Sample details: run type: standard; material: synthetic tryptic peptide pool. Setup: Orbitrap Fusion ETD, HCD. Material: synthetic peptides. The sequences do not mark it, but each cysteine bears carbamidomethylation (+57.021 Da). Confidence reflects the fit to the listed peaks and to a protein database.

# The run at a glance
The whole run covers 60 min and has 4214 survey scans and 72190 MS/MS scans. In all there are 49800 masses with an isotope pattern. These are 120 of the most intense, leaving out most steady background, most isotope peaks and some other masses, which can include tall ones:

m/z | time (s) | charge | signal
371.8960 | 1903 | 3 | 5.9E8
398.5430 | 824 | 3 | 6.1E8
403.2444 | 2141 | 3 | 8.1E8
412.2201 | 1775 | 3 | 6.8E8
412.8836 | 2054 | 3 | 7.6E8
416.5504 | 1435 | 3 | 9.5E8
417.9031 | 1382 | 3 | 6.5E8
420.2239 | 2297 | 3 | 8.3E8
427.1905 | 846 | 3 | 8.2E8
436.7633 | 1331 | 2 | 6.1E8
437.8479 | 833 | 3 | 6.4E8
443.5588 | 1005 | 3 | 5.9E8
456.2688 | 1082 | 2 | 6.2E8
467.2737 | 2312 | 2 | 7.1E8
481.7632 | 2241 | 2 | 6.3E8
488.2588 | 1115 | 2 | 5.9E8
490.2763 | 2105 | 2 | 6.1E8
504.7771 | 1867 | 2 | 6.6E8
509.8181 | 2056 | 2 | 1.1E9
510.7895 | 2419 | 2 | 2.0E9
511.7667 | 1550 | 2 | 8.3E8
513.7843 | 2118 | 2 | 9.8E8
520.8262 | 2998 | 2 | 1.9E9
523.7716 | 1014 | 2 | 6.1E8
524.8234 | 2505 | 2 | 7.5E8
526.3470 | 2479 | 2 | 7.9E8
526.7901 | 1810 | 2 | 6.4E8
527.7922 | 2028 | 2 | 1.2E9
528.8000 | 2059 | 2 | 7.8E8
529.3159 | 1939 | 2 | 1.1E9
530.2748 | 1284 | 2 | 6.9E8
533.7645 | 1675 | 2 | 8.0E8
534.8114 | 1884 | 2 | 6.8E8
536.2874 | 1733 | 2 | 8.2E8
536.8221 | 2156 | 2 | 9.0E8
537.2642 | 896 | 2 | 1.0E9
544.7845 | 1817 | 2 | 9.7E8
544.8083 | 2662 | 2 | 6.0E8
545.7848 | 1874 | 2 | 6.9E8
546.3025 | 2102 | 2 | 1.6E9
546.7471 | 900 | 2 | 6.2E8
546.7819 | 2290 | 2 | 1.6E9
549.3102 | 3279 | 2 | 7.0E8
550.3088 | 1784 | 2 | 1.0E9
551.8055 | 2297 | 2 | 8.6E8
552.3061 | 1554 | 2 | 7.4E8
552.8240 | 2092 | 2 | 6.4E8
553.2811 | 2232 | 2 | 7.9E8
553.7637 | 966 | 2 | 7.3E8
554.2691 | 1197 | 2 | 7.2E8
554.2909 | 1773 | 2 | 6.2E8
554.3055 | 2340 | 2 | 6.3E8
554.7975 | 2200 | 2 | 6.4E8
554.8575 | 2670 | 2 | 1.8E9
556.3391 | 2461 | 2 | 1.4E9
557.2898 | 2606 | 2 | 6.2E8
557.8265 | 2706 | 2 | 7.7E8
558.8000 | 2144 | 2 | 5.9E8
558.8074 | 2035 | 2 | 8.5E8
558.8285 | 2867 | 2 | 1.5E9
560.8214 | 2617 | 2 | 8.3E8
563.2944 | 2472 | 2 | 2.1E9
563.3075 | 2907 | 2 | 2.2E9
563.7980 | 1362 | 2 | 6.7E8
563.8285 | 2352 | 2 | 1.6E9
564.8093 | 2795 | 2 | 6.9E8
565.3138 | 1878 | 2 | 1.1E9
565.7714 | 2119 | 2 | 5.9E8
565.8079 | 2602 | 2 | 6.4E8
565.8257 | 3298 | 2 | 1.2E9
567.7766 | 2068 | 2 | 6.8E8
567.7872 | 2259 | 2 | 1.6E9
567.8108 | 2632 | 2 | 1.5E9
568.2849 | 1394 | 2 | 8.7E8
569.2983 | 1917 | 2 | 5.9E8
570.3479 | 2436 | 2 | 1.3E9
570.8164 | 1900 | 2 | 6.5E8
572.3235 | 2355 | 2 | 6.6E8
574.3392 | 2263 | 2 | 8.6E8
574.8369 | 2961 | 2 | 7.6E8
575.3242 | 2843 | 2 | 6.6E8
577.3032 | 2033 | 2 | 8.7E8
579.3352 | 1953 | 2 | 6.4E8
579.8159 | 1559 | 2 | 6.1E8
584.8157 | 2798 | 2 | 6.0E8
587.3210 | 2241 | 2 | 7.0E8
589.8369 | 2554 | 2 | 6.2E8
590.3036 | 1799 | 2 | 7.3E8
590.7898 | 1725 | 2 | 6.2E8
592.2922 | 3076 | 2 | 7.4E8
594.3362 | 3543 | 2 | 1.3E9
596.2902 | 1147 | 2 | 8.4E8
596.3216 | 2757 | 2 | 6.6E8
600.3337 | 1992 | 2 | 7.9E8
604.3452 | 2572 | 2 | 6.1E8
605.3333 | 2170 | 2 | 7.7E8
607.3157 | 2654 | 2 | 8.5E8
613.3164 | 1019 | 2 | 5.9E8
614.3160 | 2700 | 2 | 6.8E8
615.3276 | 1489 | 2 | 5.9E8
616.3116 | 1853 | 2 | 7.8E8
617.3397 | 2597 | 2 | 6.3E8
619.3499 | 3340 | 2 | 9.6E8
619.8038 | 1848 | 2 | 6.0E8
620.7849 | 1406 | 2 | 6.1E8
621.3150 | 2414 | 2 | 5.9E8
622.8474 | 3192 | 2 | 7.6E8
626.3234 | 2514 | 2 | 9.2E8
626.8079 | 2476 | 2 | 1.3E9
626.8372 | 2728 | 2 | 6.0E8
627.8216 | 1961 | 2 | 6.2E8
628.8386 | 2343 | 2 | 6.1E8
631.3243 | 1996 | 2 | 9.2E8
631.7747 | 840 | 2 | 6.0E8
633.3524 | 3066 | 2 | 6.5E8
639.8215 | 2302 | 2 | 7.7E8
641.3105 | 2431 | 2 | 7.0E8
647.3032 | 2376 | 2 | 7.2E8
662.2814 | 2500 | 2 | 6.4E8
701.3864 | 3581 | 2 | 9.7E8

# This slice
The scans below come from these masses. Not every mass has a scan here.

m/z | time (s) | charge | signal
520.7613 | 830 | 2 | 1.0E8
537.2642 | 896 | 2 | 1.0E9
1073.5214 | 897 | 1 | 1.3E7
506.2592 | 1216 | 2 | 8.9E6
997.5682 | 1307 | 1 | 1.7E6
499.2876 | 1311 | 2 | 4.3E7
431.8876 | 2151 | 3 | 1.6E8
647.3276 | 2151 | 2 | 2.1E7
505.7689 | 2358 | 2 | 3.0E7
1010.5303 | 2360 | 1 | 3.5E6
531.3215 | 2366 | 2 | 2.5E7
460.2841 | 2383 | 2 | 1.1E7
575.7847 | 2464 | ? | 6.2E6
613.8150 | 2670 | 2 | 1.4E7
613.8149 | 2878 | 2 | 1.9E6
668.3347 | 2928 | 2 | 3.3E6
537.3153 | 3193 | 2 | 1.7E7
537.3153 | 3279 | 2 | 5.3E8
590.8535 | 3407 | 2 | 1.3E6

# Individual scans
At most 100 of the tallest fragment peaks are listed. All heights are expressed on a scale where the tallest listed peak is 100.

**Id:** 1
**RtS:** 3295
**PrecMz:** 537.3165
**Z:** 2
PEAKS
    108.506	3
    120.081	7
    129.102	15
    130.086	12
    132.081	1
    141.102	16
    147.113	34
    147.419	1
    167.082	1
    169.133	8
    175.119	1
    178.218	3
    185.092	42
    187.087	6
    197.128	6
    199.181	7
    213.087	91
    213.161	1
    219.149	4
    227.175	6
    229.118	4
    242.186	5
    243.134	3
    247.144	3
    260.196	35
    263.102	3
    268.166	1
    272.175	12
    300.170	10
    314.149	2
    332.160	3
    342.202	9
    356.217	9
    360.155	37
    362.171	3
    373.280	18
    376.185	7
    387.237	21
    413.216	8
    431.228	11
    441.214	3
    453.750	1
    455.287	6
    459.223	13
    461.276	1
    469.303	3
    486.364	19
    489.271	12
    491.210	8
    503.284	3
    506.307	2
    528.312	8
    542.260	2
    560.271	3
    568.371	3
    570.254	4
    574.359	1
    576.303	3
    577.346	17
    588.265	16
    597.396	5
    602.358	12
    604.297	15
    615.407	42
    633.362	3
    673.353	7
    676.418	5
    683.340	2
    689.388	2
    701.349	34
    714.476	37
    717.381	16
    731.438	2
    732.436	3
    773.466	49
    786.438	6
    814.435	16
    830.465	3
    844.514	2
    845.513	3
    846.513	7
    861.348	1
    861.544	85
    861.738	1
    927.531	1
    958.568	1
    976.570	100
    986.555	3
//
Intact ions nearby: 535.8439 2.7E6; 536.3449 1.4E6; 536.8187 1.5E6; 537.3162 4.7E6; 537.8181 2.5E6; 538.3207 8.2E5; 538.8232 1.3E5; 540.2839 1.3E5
Explained peaks: y1 +K at 147.113, y2 +L at 260.196, y3 +L at 373.280, y4 +L at 486.364, y5 +E at 615.407, y6 +V at 714.476, y7 +F at 861.544, y8 +D at 976.570, b2 +PD at 213.087, b3 +F at 360.155, b4 +V at 459.223, b5 +E at 588.265, b6 +L at 701.349, b7 +L at 814.435, y1-H2O at 129.102, y1-NH3 at 130.086, y2-H2O at 242.186, y5-H2O at 597.396, y7-NH3 at 844.514, y8-H2O at 958.568, b4-H2O at 441.214, b5-H2O at 570.254, b6-H2O at 683.340, a2 at 185.092, a3 at 332.160, a4 at 431.228, a5 at 560.271, a6 at 673.353, a7 at 786.438, precursor-H2O++ at 528.312, internal-LL-CO at 199.181, internal-FV-CO at 219.149, internal-LL at 227.175, internal-VE at 229.118, internal-EL at 243.134, internal-FV at 247.144, internal-DF at 263.102, internal-VEL at 342.202, internal-ELL at 356.217, internal-DFV at 362.171, internal-FVE at 376.185, internal-VELL at 455.287, internal-ELLL at 469.303, internal-FVEL at 489.271, internal-DFVE at 491.210, immonium F at 120.081
Top hit: PDFVELLLK [0.99]

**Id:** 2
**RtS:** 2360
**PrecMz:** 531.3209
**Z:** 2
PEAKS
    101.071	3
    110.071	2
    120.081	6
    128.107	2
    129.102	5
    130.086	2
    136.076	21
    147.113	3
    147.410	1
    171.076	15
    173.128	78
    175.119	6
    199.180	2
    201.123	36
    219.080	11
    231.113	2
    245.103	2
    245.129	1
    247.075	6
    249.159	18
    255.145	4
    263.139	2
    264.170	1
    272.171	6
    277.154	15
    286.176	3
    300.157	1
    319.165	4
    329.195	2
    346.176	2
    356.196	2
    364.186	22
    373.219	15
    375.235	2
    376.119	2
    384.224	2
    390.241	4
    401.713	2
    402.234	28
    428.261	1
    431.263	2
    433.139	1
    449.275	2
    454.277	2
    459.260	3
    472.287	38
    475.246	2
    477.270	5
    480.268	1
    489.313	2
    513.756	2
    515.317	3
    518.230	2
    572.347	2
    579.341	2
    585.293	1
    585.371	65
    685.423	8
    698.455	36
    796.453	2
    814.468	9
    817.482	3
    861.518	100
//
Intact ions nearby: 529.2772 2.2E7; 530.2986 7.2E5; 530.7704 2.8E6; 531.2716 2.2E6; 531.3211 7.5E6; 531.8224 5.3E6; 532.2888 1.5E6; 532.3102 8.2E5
Explained peaks: y1 +R at 175.119, y2 +P at 272.171, y3 +T at 373.219, y4 +V at 472.287, y5 +L at 585.371, y6 +L at 698.455, y7 +Y at 861.518, y7++ at 431.263, b2 +TV at 201.123, b3 +Y at 364.186, b4 +L at 477.270, y2-NH3 at 255.145, y3-NH3 at 356.196, y4-H2O at 454.277, b3-H2O at 346.176, b4-H2O at 459.260, b5-H2O at 572.347, a2 at 173.128, a4 at 449.275, internal-YL-CO at 249.159, internal-VY at 263.139, internal-YL at 277.154, internal-YLL at 390.241, internal-VYLL at 489.313, immonium Y at 136.076
Top hit: TVYLLVTPR [0.99]

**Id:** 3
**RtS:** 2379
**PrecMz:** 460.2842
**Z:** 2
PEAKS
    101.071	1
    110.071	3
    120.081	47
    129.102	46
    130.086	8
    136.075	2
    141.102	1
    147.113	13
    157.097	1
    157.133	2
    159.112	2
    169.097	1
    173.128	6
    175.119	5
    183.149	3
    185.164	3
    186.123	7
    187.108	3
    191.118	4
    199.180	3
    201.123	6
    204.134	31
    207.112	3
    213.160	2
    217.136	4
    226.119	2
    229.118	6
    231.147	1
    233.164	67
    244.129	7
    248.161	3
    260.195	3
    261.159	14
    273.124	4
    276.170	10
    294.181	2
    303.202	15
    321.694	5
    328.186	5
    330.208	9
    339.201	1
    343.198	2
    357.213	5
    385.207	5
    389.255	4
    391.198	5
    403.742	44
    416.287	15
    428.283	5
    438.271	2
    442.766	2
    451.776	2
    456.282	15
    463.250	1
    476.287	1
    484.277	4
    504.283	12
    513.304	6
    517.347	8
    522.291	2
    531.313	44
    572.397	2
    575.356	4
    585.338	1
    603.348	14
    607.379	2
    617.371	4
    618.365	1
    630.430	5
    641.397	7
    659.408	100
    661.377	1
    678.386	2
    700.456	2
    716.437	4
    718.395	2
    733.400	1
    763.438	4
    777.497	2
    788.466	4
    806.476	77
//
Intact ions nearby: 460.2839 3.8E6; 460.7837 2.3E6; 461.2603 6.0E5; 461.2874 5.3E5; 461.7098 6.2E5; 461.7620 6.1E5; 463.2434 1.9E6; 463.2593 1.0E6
Explained peaks: y1 +K at 147.113, y2 +G at 204.134, y3 +V at 303.202, y4 +L at 416.287, y5 +D at 531.313, y6 +K at 659.408, y6++ at 330.208, y7 +F at 806.476, y7++ at 403.742, b2 +IF at 261.159, b3 +K at 389.255, b4 +D at 504.283, b5 +L at 617.371, b6 +V at 716.437, y1-H2O at 129.102, y1-NH3 at 130.086, y2-H2O at 186.123, y2-NH3 at 187.108, y5-H2O at 513.304, y6-H2O at 641.397, y6-NH3++ at 321.694, y7-H2O at 788.466, b4-NH3++ at 244.129, a2 at 233.164, a4 at 476.287, internal-VG at 157.097, internal-LV-CO at 185.164, internal-DL-CO at 201.123, internal-LV at 213.160, internal-DL at 229.118, internal-FK at 276.170, internal-DLV at 328.186, internal-KDL at 357.213, internal-DLVG at 385.207, internal-FKD at 391.198, internal-KDLV at 456.282, immonium F at 120.081, b5 iso1 at 618.365
Top hit: IFKDLVGK [0.99]

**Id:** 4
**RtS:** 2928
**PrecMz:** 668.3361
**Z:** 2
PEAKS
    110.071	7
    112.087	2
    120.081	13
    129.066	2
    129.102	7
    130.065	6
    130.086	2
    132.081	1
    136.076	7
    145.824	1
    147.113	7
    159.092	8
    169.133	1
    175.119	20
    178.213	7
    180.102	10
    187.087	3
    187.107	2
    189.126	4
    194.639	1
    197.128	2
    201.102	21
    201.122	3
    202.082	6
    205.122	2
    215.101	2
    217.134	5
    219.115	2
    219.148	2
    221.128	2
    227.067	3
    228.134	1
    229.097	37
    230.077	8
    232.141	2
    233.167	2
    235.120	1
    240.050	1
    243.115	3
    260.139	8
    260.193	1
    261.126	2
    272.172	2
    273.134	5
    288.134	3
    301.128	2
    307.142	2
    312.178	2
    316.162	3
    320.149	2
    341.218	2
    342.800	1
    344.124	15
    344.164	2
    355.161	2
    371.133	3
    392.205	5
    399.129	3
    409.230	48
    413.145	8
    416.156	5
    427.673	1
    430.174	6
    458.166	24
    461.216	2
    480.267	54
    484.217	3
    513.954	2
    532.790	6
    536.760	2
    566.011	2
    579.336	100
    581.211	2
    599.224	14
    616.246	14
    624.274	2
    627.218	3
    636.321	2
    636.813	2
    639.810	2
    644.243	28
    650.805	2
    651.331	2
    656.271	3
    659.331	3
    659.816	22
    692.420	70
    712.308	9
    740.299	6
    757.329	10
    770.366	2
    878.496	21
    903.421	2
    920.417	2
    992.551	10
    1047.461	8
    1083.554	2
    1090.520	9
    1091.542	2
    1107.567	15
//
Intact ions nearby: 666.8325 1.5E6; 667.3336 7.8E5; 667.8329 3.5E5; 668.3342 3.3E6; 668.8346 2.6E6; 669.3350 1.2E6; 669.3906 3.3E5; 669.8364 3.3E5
Explained peaks: y1 +R at 175.119, y2 +H at 312.178, y3 +P at 409.230, y4 +A at 480.267, y5 +V at 579.336, y6 +I at 692.420, y7 +W at 878.496, y9 +DN at 1107.567, b1 +[Acetyl]-W at 229.097, b2 +D at 344.124, b3 +N at 458.166, b4 +W at 644.243, b5 +I at 757.329, y3-NH3 at 392.205, b4-NH3 at 627.218, b5-NH3 at 740.299, a1 at 201.102, a3 at 430.174, a4 at 616.246, precursor-H2O++ at 659.331, precursor-NH3++ at 659.816, internal-DN-CO at 202.082, internal-DN at 230.077, internal-PH at 235.120, internal-NW-CO at 273.134, internal-NW at 301.128, internal-DNW at 416.156, immonium H at 110.071, immonium R-NH3 at 112.087, immonium W at 159.092
Top hit: [Acetyl]-WDNWIVAPHR [0.90]

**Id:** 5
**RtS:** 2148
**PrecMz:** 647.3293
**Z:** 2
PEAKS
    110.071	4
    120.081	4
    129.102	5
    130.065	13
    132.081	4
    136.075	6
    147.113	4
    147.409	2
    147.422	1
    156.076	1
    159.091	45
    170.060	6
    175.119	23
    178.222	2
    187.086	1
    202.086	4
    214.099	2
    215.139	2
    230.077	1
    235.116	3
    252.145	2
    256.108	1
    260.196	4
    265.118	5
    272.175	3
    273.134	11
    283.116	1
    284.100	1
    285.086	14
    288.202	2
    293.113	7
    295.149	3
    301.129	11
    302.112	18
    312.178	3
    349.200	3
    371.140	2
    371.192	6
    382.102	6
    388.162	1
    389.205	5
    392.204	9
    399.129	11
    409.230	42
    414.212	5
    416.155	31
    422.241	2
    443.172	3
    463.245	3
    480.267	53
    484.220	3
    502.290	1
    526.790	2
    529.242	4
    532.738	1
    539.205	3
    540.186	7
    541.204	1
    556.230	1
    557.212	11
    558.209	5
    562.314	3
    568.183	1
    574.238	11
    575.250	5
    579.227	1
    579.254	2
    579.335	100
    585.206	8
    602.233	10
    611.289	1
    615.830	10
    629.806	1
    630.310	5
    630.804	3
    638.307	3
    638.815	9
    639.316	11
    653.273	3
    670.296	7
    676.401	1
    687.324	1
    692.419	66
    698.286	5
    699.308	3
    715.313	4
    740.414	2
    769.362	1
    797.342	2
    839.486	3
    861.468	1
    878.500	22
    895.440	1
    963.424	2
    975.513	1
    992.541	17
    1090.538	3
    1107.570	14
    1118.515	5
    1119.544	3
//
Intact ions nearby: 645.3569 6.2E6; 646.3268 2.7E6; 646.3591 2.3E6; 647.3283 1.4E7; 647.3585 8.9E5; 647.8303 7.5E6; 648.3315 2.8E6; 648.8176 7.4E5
Against scan 4, this peptide measures about 42.01 Da lighter. The peaks in common include scan 4's y1, y2, y3, y4, y5, y6, y7 and y9. Shifted by that mass: that scan's b2 to 302.112, b3 to 416.155, b4 to 602.233, b5 to 715.313.
Explained peaks: y1 +R at 175.119, y2 +H at 312.178, y3 +P at 409.230, y4 +A at 480.267, y5 +V at 579.335, y6 +I at 692.419, y7 +W at 878.500, y8 +N at 992.541, y9 +D at 1107.570, b2 +WD at 302.112, b3 +N at 416.155, b4 +W at 602.233, b5 +I at 715.313, b9 at 1119.544, y2-NH3 at 295.149, y3-NH3 at 392.204, y4-NH3 at 463.245, y5-NH3 at 562.314, y7-NH3 at 861.468, y8-NH3 at 975.513, y9-NH3 at 1090.538, b2-H2O at 284.100, b3-NH3 at 399.129, b4-NH3 at 585.206, b5-NH3 at 698.286, a3 at 388.162, a4 at 574.238, a5 at 687.324, precursor-NH3++ at 638.815, internal-DN-CO at 202.086, internal-DN at 230.077, internal-PH at 235.116, internal-NW-CO at 273.134, internal-NW at 301.129, internal-NWI at 414.212, internal-DNWI at 529.242, immonium H at 110.071, immonium W at 159.091, a4 iso1 at 575.250, precursor-NH3++ iso1 at 639.316
Top hit: WDNWIVAPHR [0.99]

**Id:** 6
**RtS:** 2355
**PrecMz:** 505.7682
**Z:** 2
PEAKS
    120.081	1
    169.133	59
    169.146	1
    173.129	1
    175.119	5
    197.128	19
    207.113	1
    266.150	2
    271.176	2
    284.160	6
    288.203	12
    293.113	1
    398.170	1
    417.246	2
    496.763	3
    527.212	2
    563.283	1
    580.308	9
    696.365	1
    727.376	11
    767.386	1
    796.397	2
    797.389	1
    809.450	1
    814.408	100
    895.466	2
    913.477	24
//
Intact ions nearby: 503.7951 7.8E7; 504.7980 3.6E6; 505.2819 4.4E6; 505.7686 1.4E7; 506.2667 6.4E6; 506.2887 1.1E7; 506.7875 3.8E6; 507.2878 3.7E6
Explained peaks: y1 +R at 175.119, y2 +I at 288.203, y3 +E at 417.246, y4 +Y at 580.308, y5 +F at 727.376, y6 +S at 814.408, y7 +V at 913.477, b2 +PV at 197.128, b3 +S at 284.160, y2-NH3 at 271.176, y4-NH3 at 563.283, y6-H2O at 796.397, y6-NH3 at 797.389, y7-H2O at 895.466, b3-H2O at 266.150, a2 at 169.133, precursor-H2O++ at 496.763, internal-YE at 293.113, internal-SFY at 398.170, internal-SFYE at 527.212, immonium F at 120.081
Top hit: PVSFYEIR [0.99]

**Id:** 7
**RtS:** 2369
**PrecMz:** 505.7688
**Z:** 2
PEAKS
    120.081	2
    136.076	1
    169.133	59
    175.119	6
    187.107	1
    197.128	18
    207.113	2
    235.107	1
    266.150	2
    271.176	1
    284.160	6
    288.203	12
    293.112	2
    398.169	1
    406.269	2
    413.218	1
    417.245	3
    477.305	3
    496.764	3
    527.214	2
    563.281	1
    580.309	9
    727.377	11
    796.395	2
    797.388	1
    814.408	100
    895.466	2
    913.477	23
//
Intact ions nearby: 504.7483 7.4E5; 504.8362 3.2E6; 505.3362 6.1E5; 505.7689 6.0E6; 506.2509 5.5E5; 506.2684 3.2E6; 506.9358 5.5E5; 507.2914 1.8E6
The same precursor as scan 6 and at about the same time. The peaks in common include scan 6's b3, y1, y2, y3, y4, y5, y6 and y7.
Explained peaks: y1 +R at 175.119, y2 +I at 288.203, y3 +E at 417.245, y4 +Y at 580.309, y5 +F at 727.377, y6 +S at 814.408, y7 +V at 913.477, b2 +PV at 197.128, b3 +S at 284.160, y2-NH3 at 271.176, y4-NH3 at 563.281, y6-H2O at 796.395, y6-NH3 at 797.388, y7-H2O at 895.466, b3-H2O at 266.150, b4-H2O at 413.218, a2 at 169.133, precursor-H2O++ at 496.764, internal-VS at 187.107, internal-SF-CO at 207.113, internal-SF at 235.107, internal-YE at 293.112, internal-SFY at 398.169, internal-SFYE at 527.214, immonium F at 120.081, immonium Y at 136.076
Top hit: PVSFYEIR [0.99]

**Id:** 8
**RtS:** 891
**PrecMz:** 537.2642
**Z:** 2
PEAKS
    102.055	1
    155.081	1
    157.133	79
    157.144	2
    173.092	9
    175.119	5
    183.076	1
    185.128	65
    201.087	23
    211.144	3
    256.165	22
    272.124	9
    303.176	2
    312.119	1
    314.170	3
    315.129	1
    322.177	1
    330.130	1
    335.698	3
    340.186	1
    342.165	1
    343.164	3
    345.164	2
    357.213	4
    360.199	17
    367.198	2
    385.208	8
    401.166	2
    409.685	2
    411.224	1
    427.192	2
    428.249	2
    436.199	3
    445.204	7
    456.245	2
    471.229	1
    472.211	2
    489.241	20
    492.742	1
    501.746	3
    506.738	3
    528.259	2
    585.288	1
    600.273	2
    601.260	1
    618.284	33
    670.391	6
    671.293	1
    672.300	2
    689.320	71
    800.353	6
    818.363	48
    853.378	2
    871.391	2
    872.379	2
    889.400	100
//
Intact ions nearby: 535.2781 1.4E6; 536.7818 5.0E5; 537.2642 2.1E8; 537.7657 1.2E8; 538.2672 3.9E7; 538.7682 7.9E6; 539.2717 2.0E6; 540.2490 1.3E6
Explained peaks: y1 +R at 175.119, y2 +Q at 303.176, y3 +G at 360.199, y4 +E at 489.241, y5 +E at 618.284, y6 +A at 689.320, y6++ at 345.164, y7 +E at 818.363, y7++ at 409.685, y8 +A at 889.400, y8++ at 445.204, y9++ +L at 501.746, b2 +AL at 185.128, b3 +A at 256.165, b4 +E at 385.208, b5 +A at 456.245, b6 +E at 585.288, y4-H2O at 471.229, y4-NH3 at 472.211, y5-H2O at 600.273, y5-NH3 at 601.260, y6-NH3 at 672.300, y7-H2O at 800.353, y8-H2O at 871.391, y8-NH3 at 872.379, y8-H2O++ at 436.199, y9-H2O++ at 492.742, b4-H2O at 367.198, a2 at 157.133, a4 at 357.213, a5 at 428.249, precursor-H2O++ at 528.259, internal-AE-CO at 173.092, internal-AE-H2O at 183.076, internal-AE at 201.087, internal-AEA at 272.124, internal-EAE-H2O at 312.119, internal-LAE at 314.170, internal-EGQ at 315.129, internal-EAE at 330.130, internal-AEAE at 401.166, immonium E at 102.055
Top hit: ALAEAEEGQR [0.99]

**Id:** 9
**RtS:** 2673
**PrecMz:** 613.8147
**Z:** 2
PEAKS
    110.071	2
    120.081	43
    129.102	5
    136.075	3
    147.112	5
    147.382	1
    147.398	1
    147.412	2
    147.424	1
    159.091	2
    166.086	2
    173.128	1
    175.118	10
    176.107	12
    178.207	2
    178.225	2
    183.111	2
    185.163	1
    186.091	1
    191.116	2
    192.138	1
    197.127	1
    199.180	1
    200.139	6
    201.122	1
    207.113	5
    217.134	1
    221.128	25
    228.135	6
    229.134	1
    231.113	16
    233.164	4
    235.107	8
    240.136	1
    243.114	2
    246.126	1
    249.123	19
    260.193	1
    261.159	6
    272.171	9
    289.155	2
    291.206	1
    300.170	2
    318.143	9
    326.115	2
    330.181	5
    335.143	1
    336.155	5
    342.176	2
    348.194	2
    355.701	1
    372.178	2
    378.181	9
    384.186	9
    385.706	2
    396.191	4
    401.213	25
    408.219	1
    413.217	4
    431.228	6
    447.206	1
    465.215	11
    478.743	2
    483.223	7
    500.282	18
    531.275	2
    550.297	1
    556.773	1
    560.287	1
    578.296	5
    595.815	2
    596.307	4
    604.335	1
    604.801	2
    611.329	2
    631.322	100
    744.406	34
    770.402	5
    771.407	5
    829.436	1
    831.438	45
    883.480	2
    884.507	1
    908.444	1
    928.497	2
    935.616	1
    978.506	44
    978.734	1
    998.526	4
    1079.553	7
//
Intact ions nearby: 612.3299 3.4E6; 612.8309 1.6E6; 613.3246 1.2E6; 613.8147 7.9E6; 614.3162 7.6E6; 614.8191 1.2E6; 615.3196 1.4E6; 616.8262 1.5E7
Explained peaks: y1 +R at 175.118, y3 +PE at 401.213, y4 +V at 500.282, y5 +M at 631.322, y6 +I at 744.406, y7 +S at 831.438, y8 +F at 978.506, y9 +T at 1079.553, b2 +FT at 249.123, b3 +F at 396.191, b4 +S at 483.223, b5 +I at 596.307, y3-NH3 at 384.186, y9-H2O++ at 531.275, b2-H2O at 231.113, b3-H2O at 378.181, b4-H2O at 465.215, b5-H2O at 578.296, a2 at 221.128, internal-SI-CO at 173.128, internal-SI-H2O at 183.111, internal-VP at 197.127, internal-SI at 201.122, internal-FS-CO at 207.113, internal-FS at 235.107, internal-TFS-H2O at 318.143, internal-FSI-H2O at 330.181, internal-TFS at 336.155, internal-FSI at 348.194, internal-SIMV at 431.228, immonium F at 120.081
Top hit: FTFSIMVPER [0.99]

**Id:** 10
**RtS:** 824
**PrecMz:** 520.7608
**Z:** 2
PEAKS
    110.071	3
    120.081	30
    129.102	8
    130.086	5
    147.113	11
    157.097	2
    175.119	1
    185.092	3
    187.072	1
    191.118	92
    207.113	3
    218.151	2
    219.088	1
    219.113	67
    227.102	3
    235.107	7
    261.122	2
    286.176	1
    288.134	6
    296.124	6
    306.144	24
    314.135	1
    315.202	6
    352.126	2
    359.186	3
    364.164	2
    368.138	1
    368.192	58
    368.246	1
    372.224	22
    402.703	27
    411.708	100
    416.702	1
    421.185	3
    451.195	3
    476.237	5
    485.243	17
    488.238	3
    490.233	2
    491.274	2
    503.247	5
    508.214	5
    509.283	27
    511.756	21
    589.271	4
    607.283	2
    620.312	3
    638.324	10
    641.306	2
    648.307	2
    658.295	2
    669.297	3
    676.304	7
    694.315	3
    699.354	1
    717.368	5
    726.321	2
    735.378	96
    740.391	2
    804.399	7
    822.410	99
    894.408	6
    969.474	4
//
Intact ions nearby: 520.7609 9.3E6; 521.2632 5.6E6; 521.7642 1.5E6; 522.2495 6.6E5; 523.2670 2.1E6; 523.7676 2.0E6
Explained peaks: y1 +K at 147.113, y2 +A at 218.151, y3 +P at 315.202, y4 +G at 372.224, y5 +H at 509.283, y6 +E at 638.324, y7 +P at 735.378, y7++ at 368.192, y8 +S at 822.410, y8++ at 411.708, y9 +F at 969.474, y9++ at 485.243, b2 +AF at 219.113, b3 +S at 306.144, b6 +PEH at 669.297, b7 +G at 726.321, b9 +PA at 894.408, y1-H2O at 129.102, y1-NH3 at 130.086, y6-H2O at 620.312, y7-H2O at 717.368, y7-H2O++ at 359.186, y8-H2O at 804.399, y8-H2O++ at 402.703, y9-H2O++ at 476.237, b3-H2O at 288.134, a2 at 191.118, a6 at 641.306, precursor-H2O++ at 511.756, internal-SP-CO at 157.097, internal-SP at 185.092, internal-FS-CO at 207.113, internal-PE at 227.102, internal-FS at 235.107, internal-SPE-H2O at 296.124, internal-SPE at 314.135, internal-PEH at 364.164, internal-PEHG at 421.185, internal-SPEH at 451.195, internal-PEHGPA at 589.271, immonium H at 110.071, immonium F at 120.081
Top hit: AFSPEHGPAK [0.99]

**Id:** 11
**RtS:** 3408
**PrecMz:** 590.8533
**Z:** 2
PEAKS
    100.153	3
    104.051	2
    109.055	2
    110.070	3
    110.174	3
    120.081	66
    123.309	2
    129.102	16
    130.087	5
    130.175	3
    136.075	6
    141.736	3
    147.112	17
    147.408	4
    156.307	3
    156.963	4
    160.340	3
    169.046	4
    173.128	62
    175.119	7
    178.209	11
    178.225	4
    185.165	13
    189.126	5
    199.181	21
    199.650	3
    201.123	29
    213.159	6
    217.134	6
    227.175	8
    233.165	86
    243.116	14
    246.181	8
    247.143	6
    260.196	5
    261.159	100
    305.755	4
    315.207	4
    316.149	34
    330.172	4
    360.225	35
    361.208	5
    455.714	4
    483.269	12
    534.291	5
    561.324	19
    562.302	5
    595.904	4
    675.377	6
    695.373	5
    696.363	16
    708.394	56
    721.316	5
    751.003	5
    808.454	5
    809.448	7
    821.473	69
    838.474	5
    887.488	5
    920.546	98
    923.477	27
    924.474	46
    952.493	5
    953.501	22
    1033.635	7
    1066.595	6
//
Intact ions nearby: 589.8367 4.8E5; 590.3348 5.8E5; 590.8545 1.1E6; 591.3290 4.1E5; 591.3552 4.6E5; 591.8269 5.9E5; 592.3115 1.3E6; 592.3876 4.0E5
Explained peaks: y1 +K at 147.112, y2 +V at 246.181, y3 +D at 361.208, y5 +SL at 561.324, y6 +F at 708.394, y7 +L at 821.473, y8 +V at 920.546, y9 +L at 1033.635, b2 +FL at 261.159, b3 +V at 360.225, y1-H2O at 129.102, y1-NH3 at 130.087, a2 at 233.165, internal-SL-CO at 173.128, internal-LV-CO at 185.165, internal-SL at 201.123, internal-LV at 213.159, internal-SLD at 316.149, immonium F at 120.081
Top hit: FLVLFSLDVK [0.99]

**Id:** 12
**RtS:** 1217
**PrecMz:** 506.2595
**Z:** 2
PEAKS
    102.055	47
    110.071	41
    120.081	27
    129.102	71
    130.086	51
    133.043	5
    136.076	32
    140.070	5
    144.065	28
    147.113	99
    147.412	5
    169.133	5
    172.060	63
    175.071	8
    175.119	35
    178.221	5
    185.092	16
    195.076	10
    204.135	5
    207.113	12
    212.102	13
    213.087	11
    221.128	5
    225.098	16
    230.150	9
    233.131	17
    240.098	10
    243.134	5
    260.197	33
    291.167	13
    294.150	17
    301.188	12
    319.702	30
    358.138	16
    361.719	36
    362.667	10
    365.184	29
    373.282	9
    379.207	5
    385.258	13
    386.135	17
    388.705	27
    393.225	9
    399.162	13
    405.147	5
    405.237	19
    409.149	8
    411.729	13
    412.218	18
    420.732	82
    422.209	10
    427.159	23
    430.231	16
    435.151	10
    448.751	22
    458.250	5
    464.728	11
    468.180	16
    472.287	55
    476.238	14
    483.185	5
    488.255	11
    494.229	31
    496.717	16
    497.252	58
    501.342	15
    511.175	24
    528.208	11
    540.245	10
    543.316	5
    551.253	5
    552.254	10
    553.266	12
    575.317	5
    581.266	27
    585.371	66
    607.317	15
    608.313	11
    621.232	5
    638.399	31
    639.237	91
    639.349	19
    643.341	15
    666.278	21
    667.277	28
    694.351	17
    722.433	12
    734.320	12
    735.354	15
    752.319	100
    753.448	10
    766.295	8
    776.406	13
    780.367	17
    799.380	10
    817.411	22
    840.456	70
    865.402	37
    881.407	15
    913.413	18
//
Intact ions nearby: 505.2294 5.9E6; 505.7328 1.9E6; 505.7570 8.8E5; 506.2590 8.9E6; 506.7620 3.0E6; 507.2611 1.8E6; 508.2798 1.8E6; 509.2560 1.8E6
Explained peaks: y1 +K at 147.113, y2 +I at 260.197, y3 +I at 373.282, y4 +Q at 501.342, y5 +H at 638.399, y5++ at 319.702, y7 +SD at 840.456, y7++ at 420.732, b1 +[Acetyl]-E at 172.060, b4 +SDH at 511.175, b5 +Q at 639.237, b6 +I at 752.319, b7 +I at 865.402, y1-H2O at 129.102, y1-NH3 at 130.086, y7-H2O++ at 411.729, y7-NH3++ at 412.218, b5-H2O at 621.232, a1 at 144.065, a4 at 483.185, precursor-H2O++ at 497.252, internal-HQI at 379.207, internal-SDHQ at 468.180, internal-DHQI at 494.229, immonium E at 102.055, immonium H at 110.071
Top hit: [Acetyl]-ESDHQIIK [0.85]

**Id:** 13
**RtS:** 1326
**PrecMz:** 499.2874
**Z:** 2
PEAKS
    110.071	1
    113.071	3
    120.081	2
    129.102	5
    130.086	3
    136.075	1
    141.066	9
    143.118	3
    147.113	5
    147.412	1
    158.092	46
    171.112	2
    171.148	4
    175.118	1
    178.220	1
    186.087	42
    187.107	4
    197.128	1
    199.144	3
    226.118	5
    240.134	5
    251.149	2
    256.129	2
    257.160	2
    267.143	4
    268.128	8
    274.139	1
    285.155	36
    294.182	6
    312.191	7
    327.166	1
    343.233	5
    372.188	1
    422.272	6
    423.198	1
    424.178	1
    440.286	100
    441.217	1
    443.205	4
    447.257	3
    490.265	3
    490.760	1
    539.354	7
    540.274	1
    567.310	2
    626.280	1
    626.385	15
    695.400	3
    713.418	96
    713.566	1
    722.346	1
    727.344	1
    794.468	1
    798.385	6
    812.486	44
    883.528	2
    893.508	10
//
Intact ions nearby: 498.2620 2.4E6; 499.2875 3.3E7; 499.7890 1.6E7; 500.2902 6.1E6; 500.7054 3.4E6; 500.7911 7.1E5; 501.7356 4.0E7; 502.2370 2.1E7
Explained peaks: y1 +K at 147.113, y3 +PV at 343.233, y4 +P at 440.286, y5 +V at 539.354, y6 +S at 626.385, y7 +S at 713.418, y8 +V at 812.486, y9 +A at 883.528, b2 +NA at 186.087, b3 +V at 285.155, b4 +S at 372.188, y1-H2O at 129.102, y1-NH3 at 130.086, y4-H2O at 422.272, y8-H2O at 794.468, b3-H2O at 267.143, b3-NH3 at 268.128, b6-H2O at 540.274, a2 at 158.092, a3 at 257.160, internal-AV-CO at 143.118, internal-AV at 171.112, internal-VS at 187.107, internal-VP at 197.128, internal-VSS-H2O at 256.129, internal-VSS at 274.139, internal-VPP at 294.182
Top hit: NAVSSVPPVK [0.99]

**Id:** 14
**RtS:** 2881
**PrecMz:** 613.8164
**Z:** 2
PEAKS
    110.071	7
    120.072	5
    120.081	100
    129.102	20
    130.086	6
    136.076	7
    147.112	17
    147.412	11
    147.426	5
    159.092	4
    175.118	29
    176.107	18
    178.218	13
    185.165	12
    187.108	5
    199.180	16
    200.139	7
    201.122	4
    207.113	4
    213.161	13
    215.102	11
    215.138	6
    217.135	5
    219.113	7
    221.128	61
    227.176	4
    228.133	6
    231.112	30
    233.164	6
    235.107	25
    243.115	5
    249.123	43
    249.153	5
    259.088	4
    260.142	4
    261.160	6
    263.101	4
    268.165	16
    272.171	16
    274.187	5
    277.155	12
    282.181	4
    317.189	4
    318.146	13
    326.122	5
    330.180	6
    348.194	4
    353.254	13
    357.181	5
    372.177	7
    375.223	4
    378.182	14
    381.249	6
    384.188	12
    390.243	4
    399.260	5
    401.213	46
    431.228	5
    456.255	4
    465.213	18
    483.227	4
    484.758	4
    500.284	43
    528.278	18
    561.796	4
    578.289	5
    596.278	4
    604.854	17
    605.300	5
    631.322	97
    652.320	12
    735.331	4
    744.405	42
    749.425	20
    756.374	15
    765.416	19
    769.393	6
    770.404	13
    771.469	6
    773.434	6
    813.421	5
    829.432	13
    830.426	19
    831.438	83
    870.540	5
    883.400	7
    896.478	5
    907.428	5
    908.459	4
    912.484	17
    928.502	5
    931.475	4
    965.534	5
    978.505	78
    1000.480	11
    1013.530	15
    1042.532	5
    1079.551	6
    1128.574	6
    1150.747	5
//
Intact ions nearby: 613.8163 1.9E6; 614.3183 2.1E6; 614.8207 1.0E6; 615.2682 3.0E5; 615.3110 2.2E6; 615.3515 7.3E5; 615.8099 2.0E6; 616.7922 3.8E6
The same precursor as scan 9, but 3 min later. Shared peaks include that scan's y1, y3, y4, y5, y6, y7, y8 and y9.
Explained peaks: y1 +R at 175.118, y3 +PE at 401.213, y4 +V at 500.284, y5 +M at 631.322, y6 +I at 744.405, y7 +S at 831.438, y8 +F at 978.505, y9 +T at 1079.551, b2 +FT at 249.123, b4 +FS at 483.227, y3-NH3 at 384.188, y7-H2O at 813.421, b2-H2O at 231.112, b3-H2O at 378.182, b4-H2O at 465.213, a2 at 221.128, precursor-NH3++ at 605.300, internal-SI at 201.122, internal-FS-CO at 207.113, internal-FS at 235.107, internal-FSI-H2O at 330.180, internal-FSI at 348.194, internal-SIMV at 431.228, immonium F at 120.081
Top hit: FTFSIMVPER [0.99]

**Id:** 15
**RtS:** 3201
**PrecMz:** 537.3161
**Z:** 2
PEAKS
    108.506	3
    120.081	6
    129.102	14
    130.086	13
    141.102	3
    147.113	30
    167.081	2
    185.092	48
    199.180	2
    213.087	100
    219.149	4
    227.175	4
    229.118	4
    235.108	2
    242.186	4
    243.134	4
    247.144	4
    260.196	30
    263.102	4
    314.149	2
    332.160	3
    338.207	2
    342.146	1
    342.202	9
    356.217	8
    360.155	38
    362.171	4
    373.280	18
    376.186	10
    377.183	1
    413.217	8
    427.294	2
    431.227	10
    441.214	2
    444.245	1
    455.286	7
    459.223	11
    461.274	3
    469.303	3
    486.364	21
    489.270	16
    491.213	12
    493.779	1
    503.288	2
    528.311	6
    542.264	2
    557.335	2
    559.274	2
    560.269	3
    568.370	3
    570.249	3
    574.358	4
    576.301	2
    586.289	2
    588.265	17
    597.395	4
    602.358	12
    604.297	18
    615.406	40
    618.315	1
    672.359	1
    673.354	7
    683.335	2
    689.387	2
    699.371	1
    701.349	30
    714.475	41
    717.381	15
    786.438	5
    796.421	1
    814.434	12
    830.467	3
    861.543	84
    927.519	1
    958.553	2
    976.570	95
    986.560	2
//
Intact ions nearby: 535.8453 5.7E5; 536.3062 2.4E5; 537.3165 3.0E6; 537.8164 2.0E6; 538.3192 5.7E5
Same precursor as scan 1, but 2 min earlier. Shared peaks include that scan's y1, y2, y3, y4, y5, y6, y7 and y8.
Explained peaks: y1 +K at 147.113, y2 +L at 260.196, y3 +L at 373.280, y4 +L at 486.364, y5 +E at 615.406, y6 +V at 714.475, y7 +F at 861.543, y8 +D at 976.570, b2 +PD at 213.087, b3 +F at 360.155, b4 +V at 459.223, b5 +E at 588.265, b6 +L at 701.349, b7 +L at 814.434, b8 +L at 927.519, y1-H2O at 129.102, y1-NH3 at 130.086, y2-H2O at 242.186, y5-H2O at 597.395, y8-H2O at 958.553, b3-H2O at 342.146, b4-H2O at 441.214, b5-H2O at 570.249, b6-H2O at 683.335, b7-H2O at 796.421, a2 at 185.092, a3 at 332.160, a4 at 431.227, a5 at 560.269, a6 at 673.354, a7 at 786.438, precursor-H2O++ at 528.311, internal-LL-CO at 199.180, internal-FV-CO at 219.149, internal-LL at 227.175, internal-VE at 229.118, internal-DF-CO at 235.108, internal-EL at 243.134, internal-FV at 247.144, internal-DF at 263.102, internal-ELL-H2O at 338.207, internal-VEL at 342.202, internal-ELL at 356.217, internal-DFV at 362.171, internal-FVE at 376.186, internal-VELL at 455.286, internal-ELLL at 469.303, internal-FVEL at 489.270, internal-DFVE at 491.213, immonium F at 120.081, internal-FVE iso1 at 377.183
Top hit: PDFVELLLK [0.99]

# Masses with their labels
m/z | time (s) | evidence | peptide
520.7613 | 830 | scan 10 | AFSPEHGPAK
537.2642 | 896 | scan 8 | ALAEAEEGQR
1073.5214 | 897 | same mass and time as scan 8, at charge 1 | ALAEAEEGQR
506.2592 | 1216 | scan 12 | [Acetyl]-ESDHQIIK
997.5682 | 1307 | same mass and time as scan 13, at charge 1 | NAVSSVPPVK
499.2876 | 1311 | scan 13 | NAVSSVPPVK
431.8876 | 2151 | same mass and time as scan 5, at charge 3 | WDNWIVAPHR
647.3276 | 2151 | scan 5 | WDNWIVAPHR
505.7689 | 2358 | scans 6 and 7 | PVSFYEIR
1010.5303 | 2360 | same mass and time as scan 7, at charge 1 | PVSFYEIR
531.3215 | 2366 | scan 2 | TVYLLVTPR
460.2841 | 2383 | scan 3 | IFKDLVGK
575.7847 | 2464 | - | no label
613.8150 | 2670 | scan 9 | FTFSIMVPER
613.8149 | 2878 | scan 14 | FTFSIMVPER
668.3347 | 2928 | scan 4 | [Acetyl]-WDNWIVAPHR
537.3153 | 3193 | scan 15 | PDFVELLLK
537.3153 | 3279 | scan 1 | PDFVELLLK
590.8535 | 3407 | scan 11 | FLVLFSLDVK